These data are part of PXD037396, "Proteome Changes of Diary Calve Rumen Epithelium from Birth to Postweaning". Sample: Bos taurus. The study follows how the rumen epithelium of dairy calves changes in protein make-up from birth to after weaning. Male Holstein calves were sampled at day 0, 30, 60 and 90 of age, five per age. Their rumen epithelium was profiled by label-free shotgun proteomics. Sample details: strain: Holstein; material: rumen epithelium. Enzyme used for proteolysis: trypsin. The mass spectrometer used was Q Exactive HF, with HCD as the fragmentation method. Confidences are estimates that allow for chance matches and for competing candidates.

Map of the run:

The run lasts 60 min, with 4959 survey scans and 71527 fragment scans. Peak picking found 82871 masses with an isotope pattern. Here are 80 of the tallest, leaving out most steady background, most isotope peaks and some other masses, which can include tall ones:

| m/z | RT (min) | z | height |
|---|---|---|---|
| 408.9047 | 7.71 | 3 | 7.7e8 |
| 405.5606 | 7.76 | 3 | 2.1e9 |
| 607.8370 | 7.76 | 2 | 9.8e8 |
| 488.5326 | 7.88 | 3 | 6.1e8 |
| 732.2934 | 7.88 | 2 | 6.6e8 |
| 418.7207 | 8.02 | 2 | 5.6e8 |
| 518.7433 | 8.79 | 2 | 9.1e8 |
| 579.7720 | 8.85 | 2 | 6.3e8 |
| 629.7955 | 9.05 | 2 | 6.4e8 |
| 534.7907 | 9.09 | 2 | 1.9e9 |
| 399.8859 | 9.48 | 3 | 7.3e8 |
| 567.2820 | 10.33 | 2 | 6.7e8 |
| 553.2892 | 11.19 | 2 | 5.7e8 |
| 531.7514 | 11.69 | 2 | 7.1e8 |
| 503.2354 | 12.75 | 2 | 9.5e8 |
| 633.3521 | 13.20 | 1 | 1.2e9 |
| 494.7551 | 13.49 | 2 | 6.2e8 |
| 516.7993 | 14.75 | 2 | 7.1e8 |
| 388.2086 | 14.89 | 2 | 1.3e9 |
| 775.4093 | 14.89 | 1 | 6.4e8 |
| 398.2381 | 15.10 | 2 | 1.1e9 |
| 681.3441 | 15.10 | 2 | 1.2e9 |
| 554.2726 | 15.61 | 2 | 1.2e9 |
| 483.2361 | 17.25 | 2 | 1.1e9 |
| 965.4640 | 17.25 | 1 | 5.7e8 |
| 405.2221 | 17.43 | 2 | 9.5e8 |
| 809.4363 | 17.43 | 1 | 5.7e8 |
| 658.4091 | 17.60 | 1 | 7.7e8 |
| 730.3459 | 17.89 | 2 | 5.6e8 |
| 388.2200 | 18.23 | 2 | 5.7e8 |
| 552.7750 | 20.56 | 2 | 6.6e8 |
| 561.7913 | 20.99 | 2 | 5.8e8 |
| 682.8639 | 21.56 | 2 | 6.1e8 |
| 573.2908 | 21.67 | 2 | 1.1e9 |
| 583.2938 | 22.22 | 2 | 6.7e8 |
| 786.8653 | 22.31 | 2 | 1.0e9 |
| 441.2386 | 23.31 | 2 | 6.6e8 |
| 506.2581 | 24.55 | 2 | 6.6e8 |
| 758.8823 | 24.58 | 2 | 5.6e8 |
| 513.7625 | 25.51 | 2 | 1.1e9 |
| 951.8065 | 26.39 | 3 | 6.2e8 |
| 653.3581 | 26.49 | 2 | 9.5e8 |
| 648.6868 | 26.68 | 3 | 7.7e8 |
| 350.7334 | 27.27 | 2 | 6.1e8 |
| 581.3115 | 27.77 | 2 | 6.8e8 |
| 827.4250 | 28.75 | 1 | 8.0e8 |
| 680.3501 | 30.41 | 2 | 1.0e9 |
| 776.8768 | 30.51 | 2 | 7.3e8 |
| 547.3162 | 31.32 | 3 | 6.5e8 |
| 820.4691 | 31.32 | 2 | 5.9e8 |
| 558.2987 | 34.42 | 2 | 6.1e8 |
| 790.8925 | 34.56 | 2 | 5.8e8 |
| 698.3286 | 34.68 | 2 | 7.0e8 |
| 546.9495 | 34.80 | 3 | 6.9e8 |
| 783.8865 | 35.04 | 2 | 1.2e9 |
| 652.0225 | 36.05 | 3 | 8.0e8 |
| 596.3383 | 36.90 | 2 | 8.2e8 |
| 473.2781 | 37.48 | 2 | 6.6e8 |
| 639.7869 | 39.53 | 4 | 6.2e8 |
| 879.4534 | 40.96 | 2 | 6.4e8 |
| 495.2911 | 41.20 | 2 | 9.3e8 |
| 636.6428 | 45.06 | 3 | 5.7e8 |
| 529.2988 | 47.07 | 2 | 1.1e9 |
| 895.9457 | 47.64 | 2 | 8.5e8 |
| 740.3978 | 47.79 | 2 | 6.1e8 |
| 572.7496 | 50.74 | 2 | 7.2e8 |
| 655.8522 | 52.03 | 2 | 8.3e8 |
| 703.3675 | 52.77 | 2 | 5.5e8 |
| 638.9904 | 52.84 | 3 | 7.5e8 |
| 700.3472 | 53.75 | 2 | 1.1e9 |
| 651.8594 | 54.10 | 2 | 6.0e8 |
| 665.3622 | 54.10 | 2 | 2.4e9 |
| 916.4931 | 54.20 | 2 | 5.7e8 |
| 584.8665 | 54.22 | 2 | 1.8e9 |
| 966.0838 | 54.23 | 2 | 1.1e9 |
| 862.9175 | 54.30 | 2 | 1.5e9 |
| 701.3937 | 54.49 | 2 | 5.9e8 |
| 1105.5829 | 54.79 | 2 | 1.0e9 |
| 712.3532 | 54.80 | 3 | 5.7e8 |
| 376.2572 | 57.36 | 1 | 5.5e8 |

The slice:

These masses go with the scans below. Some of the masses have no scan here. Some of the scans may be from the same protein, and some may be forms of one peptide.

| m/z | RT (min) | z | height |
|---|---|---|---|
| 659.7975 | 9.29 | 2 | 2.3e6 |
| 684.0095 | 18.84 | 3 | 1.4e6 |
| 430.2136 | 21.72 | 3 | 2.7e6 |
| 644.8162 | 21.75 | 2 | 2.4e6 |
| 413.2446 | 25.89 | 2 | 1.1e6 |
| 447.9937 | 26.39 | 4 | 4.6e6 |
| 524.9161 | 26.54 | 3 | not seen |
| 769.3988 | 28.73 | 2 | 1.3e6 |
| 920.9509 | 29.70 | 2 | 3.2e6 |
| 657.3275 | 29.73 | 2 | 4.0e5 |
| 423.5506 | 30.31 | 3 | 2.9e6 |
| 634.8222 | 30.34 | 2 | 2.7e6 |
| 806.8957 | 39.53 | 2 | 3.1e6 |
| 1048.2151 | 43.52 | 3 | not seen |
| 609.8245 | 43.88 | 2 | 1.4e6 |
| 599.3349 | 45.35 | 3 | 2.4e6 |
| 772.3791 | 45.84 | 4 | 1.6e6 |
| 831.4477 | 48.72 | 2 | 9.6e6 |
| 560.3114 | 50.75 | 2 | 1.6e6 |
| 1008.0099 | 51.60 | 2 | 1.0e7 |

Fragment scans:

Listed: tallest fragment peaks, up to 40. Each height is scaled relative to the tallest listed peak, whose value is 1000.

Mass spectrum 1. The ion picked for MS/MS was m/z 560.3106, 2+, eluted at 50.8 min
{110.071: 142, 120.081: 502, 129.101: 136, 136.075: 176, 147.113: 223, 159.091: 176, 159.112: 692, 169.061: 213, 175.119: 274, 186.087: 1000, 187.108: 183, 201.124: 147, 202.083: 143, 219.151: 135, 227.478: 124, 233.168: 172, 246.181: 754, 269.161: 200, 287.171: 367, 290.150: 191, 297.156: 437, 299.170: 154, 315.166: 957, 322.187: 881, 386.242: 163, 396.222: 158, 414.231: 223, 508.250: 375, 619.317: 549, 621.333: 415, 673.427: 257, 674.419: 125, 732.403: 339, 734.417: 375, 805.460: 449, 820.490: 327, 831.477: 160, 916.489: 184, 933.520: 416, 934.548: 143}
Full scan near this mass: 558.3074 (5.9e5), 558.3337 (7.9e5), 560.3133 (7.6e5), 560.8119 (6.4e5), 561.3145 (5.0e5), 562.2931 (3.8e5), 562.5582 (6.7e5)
Ranked matches:
#1 SVQALIADFR: 0.99
Annotation:
315.17	b3
322.19	y2
159.11	a2
120.08	immonium F
805.46	y7
297.16	b3-H2O
933.52	y8
621.33	y5
734.42	y6
508.25	y4
287.17	a3
175.12	y1
916.49	y8-NH3
187.11	b2
299.17	int. VQA
Likely interfering peptide: AAFVLPEFAR, charge 2, m/z 560.81; its peaks: b3 290.15, y5 619.32, y6 732.40, y7 831.48

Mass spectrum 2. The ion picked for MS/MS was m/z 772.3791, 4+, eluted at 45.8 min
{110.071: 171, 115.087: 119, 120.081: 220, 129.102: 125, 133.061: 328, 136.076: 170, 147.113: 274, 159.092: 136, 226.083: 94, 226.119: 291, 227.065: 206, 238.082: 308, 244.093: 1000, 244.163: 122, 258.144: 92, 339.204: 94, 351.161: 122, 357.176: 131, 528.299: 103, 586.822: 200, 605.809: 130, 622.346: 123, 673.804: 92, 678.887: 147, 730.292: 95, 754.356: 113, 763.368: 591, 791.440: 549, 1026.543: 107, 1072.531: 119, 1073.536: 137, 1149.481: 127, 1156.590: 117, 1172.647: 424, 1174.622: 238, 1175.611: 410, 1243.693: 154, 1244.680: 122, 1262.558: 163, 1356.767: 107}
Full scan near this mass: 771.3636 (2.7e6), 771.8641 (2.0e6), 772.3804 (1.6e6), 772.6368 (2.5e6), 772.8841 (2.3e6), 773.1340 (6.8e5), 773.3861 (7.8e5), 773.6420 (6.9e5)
Ranked matches:
#1 DQLYQQHYQWDPQLAPTRPQGLFEK: 0.90
Annotation:
244.09	b2
791.44	y14++
1172.65	y10
226.12	int. PQ
147.11	y1
120.08	immonium F
227.07	b2-NH3
586.82	y10++
110.07	immonium H
136.08	immonium Y
1243.69	y11
678.89	y12++
159.09	immonium W
357.18	b3
129.10	y1-H2O
622.35	y11++
1356.77	y12
339.20	int. PQL
226.08	b2-H2O
258.14	y2-H2O

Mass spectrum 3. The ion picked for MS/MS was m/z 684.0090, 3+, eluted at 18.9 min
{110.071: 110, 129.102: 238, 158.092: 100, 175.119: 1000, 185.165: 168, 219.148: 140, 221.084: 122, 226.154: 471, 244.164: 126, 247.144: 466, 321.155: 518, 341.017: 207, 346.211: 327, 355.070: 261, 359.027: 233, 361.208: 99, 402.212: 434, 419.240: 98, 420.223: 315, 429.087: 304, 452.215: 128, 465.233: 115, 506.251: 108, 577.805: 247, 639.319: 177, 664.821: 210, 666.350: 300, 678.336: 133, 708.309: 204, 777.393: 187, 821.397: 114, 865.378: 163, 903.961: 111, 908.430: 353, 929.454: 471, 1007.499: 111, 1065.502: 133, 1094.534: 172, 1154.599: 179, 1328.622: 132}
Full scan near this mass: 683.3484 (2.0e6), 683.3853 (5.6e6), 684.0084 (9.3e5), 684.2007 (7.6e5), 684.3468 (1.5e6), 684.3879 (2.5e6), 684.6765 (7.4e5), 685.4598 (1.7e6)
Ranked matches:
#1 QDGPVPKPHSVSLSDTETR: 0.99
Annotation:
175.12	y1
929.45	b18-H2O++
908.43	y8
664.82	y12++
708.31	y6
777.39	y14++
1094.53	y10
678.34	precursor-NH3+++
1328.62	y12
821.40	y7
903.96	y17++
1007.50	y9
110.07	immonium H
506.25	y4
158.09	y1-NH3

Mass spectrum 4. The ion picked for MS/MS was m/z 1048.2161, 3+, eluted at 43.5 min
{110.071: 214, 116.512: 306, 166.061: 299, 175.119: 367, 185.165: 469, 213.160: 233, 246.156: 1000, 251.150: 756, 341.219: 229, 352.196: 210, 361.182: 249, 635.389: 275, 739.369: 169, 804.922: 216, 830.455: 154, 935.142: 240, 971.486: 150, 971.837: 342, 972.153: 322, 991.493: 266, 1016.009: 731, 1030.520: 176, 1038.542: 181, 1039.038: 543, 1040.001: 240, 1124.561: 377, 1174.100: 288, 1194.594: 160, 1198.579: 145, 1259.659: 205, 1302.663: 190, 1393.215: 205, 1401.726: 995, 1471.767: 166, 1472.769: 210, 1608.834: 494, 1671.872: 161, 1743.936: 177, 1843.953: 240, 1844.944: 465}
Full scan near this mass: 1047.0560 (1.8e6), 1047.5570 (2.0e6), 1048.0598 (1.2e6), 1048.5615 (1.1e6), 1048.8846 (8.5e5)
Ranked matches:
#1 VIQPTSGIVGNLSMHPELSNTHNVIVTER: 0.90
Annotation:
1401.73	y26++
1039.04	y18++
1608.83	y14
185.17	a2
1124.56	y20++
175.12	y1
1174.10	y21++
213.16	b2
341.22	b3
804.92	y14++
110.07	immonium H
1302.66	y24++
1030.52	y18-NH3++

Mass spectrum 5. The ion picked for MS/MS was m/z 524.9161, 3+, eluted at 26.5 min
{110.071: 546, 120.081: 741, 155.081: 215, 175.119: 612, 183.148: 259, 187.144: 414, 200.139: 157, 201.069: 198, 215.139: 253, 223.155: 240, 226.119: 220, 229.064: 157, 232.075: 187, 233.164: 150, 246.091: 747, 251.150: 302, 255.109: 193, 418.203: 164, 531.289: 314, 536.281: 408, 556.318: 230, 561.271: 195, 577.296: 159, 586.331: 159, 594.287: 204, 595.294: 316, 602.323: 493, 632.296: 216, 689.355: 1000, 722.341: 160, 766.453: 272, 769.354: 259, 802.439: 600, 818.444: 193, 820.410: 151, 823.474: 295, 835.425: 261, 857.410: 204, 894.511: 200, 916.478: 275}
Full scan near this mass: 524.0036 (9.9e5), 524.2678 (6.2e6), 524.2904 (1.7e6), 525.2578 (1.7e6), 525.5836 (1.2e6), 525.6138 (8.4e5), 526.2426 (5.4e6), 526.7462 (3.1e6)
Ranked matches:
#1 ESFAQQLHQEAER: 0.90
Annotation:
120.08	immonium F
175.12	y1
110.07	immonium H
769.35	y6
632.30	y5
561.27	y9-NH3++
722.34	y12++

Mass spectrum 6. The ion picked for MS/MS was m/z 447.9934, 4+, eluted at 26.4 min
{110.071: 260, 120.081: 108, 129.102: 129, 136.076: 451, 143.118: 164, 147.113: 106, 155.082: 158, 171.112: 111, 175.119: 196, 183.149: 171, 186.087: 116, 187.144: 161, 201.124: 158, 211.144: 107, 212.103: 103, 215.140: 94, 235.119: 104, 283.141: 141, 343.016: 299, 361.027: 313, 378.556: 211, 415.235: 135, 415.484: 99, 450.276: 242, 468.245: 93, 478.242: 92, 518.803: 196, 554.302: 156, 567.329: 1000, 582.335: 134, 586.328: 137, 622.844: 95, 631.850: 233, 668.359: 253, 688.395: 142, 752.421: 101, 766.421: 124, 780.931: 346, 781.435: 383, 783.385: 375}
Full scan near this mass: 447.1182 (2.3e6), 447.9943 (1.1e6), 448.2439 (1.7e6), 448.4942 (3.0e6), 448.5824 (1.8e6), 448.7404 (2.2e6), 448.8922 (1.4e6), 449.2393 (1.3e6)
Ranked matches:
#1 MPGGALEPHTGLRPLSR: 0.99
Annotation:
567.33	y10++
781.44	y15++ M+1
780.93	y15++
110.07	immonium H
450.28	y8++
631.85	y11++
378.56	y10+++
518.80	y9++
175.12	y1
688.40	y12++
283.14	int. PGGA
415.24	y16++++
186.09	int. GGA
212.10	int. PGG
752.42	y14++
415.48	y16++++ M+1
622.84	y11-H2O++

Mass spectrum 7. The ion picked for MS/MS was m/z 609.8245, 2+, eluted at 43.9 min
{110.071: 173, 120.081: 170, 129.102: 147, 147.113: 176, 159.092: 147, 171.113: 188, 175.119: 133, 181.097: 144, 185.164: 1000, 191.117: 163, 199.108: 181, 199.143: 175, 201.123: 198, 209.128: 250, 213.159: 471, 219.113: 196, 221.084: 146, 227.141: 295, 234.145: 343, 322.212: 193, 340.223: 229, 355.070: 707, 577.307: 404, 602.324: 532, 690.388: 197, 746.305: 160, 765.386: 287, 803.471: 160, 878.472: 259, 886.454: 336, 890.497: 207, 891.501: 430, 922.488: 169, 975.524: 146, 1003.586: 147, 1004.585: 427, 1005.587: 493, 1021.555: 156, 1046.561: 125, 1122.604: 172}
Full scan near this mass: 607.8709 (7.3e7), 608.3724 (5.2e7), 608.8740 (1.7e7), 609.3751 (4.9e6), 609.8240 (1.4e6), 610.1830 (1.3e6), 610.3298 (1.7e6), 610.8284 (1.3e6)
Ranked matches:
#1 ATAGDLLPSAFR: 0.90
Annotation:
577.31	y5
690.39	y6
120.08	immonium F
803.47	y7
975.52	y9
175.12	y1
1046.56	y10

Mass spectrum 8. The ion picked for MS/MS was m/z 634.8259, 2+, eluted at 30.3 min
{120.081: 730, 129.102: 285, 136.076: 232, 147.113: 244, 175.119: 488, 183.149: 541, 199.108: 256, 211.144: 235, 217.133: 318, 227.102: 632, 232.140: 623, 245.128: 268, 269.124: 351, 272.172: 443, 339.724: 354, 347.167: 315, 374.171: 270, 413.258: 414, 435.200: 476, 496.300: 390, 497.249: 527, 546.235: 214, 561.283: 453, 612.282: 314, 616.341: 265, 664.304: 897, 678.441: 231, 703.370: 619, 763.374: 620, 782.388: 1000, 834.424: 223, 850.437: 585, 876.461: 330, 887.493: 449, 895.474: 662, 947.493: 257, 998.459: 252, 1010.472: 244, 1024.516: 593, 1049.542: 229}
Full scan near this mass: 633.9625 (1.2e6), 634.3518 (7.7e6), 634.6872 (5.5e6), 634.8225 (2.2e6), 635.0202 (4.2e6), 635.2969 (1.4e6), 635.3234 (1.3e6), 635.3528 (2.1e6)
Ranked matches:
#1 FPELGLDGHQR: 0.99
Annotation:
782.39	y7
120.08	immonium F
895.47	y8
1024.52	y9
175.12	y1
561.28	y10++
217.13	a2
612.28	y5
374.17	b3
245.13	b2
Likely interfering peptide: RPNKPLFTALVTQC(cam)QK, charge 3, m/z 634.35; its peaks: y1 147.11, y3 435.20, b4 496.30, y5 664.30, y6 763.37, y7 876.46, y8 947.49

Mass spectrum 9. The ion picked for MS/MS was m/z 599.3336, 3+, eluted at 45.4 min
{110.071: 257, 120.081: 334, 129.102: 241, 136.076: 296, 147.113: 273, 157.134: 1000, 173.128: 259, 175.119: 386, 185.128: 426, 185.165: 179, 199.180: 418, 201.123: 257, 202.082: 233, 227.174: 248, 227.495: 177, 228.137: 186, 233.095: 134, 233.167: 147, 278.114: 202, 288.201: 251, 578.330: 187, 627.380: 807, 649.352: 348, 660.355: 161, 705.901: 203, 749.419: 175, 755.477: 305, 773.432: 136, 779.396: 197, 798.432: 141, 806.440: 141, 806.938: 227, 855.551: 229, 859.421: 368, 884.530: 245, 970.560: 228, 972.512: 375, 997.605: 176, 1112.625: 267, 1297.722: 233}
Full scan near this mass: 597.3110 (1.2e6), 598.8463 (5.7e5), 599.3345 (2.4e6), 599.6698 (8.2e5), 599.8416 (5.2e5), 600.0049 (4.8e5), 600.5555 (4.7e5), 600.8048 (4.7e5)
Ranked matches:
#1 ALNSLGQDLEKPLELR: 0.99
Annotation:
157.13	a2
627.38	y5
185.13	b2
175.12	y1
649.35	y11++
755.48	y6
1112.63	y9
173.13	int. SL-CO
201.12	int. SL
288.20	y2
884.53	y7
202.08	int. NS
1297.72	y11
806.94	y14++ M+1
705.90	y12++
997.61	y8
749.42	y13++
806.44	y14++

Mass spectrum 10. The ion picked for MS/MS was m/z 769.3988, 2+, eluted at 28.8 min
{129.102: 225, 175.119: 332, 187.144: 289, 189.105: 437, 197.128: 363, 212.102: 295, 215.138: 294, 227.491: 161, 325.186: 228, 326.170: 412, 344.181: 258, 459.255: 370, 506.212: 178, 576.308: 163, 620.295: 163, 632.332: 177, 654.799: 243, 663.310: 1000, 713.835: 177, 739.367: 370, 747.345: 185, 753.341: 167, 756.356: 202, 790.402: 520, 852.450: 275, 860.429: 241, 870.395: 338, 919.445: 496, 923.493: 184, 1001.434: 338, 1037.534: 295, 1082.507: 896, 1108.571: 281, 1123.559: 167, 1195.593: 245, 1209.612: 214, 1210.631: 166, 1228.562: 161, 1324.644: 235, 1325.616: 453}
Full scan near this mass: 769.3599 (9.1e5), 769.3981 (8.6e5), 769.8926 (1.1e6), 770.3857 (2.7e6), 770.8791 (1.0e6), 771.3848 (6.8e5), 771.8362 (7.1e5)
Ranked matches:
#1 VASATANALYSSNLR: 0.99
Annotation:
739.37	y6
175.12	y1
1037.53	y9
1108.57	y10
852.45	y7
1209.61	y11
923.49	y8
576.31	y5

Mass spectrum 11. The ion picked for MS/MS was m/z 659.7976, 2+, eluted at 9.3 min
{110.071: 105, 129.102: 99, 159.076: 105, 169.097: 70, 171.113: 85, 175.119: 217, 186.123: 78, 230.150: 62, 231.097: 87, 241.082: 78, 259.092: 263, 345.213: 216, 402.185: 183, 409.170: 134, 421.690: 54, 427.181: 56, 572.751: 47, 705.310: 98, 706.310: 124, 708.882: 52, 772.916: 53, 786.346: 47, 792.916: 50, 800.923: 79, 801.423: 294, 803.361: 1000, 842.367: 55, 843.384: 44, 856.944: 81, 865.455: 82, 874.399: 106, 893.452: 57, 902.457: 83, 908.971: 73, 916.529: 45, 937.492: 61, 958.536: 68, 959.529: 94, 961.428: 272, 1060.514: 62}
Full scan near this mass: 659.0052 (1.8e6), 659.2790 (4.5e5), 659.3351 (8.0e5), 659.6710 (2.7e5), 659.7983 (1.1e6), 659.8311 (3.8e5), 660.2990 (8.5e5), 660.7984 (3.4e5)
Ranked matches:
#1 EEVSAPGGGSGSER: 0.90
Annotation:
803.36	y9
961.43	y11
259.09	b2
175.12	y1
402.19	y9++
706.31	y8
874.40	y10
159.08	int. SA
231.10	a2
241.08	b2-H2O
169.10	int. AP
427.18	b4-H2O

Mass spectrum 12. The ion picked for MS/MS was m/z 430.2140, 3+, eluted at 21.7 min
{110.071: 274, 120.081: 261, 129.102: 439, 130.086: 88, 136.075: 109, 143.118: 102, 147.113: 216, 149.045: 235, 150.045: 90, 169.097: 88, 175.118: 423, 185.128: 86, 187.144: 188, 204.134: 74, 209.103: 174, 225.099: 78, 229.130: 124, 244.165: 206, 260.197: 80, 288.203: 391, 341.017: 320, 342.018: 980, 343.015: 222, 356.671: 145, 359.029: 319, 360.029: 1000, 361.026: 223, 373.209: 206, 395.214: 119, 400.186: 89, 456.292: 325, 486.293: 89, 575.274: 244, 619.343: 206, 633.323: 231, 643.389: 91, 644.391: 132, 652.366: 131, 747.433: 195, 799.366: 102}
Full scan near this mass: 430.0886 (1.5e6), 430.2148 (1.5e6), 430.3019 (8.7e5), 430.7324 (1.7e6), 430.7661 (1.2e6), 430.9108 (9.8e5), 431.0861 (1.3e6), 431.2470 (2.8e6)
Ranked matches:
#1 QTFLSHGDDLR: 0.99
Annotation:
175.12	y1
288.20	y2
110.07	immonium H
120.08	immonium F
575.27	y5
356.67	y6++
799.37	y7
400.19	y7++

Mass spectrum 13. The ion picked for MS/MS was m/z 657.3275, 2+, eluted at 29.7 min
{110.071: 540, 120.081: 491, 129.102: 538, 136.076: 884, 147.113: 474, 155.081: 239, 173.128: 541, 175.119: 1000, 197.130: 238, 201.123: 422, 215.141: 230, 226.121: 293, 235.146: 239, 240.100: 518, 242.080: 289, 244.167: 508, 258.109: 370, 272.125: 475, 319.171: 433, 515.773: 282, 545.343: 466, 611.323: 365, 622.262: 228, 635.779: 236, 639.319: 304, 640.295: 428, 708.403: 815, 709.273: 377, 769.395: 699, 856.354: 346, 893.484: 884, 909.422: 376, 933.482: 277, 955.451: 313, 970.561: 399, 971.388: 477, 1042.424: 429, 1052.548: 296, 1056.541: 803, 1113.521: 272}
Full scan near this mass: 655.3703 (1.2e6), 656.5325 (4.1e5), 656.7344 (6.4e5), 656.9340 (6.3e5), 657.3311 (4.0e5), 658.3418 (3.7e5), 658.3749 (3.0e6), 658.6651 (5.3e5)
Ranked matches:
#1 EQYGQYSLAVR: 0.99
Annotation:
175.12	y1
136.08	immonium Y
893.48	y8
708.40	y6
1056.54	y9
240.10	b2-H2O
545.34	y5
258.11	b2
856.35	b7

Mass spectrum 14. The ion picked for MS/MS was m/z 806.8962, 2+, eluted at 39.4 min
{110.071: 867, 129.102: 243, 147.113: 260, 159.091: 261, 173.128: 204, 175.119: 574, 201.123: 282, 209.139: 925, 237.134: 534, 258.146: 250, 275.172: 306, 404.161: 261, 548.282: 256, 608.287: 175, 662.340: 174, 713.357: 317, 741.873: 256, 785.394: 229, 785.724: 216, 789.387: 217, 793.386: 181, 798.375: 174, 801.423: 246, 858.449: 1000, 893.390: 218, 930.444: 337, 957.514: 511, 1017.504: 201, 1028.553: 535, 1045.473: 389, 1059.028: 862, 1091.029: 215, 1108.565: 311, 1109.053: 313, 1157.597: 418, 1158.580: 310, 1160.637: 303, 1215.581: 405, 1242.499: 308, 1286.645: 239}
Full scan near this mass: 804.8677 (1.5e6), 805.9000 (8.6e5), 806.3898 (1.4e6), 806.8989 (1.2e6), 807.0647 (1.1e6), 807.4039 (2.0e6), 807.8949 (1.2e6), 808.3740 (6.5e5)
Ranked matches:
#1 AGPTEEAVGGPMEVLR: 0.90
Annotation:
858.45	y8
175.12	y1
1028.55	y10
957.51	y9
1157.60	y11
801.42	y7
1286.65	y12

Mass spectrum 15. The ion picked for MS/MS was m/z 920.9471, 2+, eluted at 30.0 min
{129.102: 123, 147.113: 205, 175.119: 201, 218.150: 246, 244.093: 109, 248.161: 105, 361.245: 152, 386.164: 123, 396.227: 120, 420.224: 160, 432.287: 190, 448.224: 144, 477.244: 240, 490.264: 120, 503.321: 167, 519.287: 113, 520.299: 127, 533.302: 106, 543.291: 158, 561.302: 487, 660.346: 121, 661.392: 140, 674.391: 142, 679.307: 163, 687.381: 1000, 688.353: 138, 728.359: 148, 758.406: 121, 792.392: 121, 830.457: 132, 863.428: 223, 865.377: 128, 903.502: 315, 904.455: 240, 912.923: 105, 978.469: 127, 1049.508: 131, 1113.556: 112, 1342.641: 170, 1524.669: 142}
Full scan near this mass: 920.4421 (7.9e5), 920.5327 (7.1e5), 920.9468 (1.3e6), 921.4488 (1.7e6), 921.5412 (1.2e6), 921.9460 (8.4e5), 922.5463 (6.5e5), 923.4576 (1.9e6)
Ranked matches:
#1 AAAGDLGGDHLALSC(cam)DVAK: 0.99
Annotation:
218.15	y2
863.43	y8
147.11	y1
1342.64	y13
679.31	y6
728.36	y14++
1524.67	b16
1049.51	b12
865.38	b10
978.47	b11
386.16	b5
129.10	y1-H2O
792.39	y7
1113.56	y10
244.09	int. AGD

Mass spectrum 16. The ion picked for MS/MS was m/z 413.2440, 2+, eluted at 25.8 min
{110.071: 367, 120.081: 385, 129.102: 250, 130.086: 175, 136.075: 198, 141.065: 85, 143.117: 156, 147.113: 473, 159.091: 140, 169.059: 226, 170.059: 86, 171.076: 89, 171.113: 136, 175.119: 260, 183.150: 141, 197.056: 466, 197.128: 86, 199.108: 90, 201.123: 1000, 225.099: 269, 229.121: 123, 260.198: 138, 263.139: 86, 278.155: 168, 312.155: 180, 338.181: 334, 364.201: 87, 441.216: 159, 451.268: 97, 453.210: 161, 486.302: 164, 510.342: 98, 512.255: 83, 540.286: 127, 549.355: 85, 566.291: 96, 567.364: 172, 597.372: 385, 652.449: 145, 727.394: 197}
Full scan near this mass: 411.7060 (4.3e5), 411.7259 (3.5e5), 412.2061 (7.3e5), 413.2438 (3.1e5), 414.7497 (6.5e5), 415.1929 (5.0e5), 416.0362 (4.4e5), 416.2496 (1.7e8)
Ranked matches:
#1 DLSHILK: 0.80
#2 other: 0.20
Annotation:
201.12	a2
147.11	y1
597.37	y5
110.07	immonium H
338.18	int. LSH
129.10	y1-H2O
130.09	y1-NH3
453.21	b4
260.20	y2
229.12	b2
510.34	y4
451.27	int. LSHI
566.29	b5

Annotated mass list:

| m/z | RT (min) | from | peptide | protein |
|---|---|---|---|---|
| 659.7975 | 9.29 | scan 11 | EEVSAPGGGSGSER | FAM83H |
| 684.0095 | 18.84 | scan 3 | QDGPVPKPHSVSLSDTETR | VAPA |
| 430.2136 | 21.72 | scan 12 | QTFLSHGDDLR | FAM83H |
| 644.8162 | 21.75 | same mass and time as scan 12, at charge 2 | QTFLSHGDDLR | FAM83H |
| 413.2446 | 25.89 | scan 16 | DLSHILK (uncertain) | STXBP2, if the peptide is right |
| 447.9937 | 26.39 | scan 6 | MPGGALEPHTGLRPLSR | FAM83H |
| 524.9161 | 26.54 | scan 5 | ESFAQQLHQEAER | FAM83H |
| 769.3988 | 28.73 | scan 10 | VASATANALYSSNLR | FAM83H |
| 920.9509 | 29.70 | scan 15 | AAAGDLGGDHLALSC(cam)DVAK | CBR4 |
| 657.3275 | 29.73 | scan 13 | EQYGQYSLAVR | DSG1 |
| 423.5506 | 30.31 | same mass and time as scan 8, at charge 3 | FPELGLDGHQR | FAM83H |
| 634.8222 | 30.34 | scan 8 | FPELGLDGHQR | FAM83H |
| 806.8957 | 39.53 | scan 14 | AGPTEEAVGGPMEVLR | FAM83H |
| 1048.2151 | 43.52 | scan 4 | VIQPTSGIVGNLSMHPELSNTHNVIVTER | DSG1 |
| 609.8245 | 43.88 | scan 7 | ATAGDLLPSAFR | FAM83H |
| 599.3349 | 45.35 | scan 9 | ALNSLGQDLEKPLELR | DSG1 |
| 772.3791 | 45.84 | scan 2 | DQLYQQHYQWDPQLAPTRPQGLFEK | FAM83H |
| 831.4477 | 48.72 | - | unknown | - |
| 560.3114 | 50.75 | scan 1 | SVQALIADFR | STXBP2 |
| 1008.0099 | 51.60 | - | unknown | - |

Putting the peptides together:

- Scans 2, 5, 6, 7, 8, 10, 11, 12 and 14: 9 peptides of Family with sequence similarity 83 member H (FAM83H, A0A3Q1M4P9). These scans cover residues 553-569, 624-634, 643-667, 689-699, 812-823, 965-978, 990-1002, 1141-1156 and 1216-1230 of its 1372 residues.
- Scans 4, 9 and 13: 3 peptides of Desmoglein-1 (DSG1, Q03763). These scans cover residues 129-144, 228-238 and 932-960 of its 1043 residues.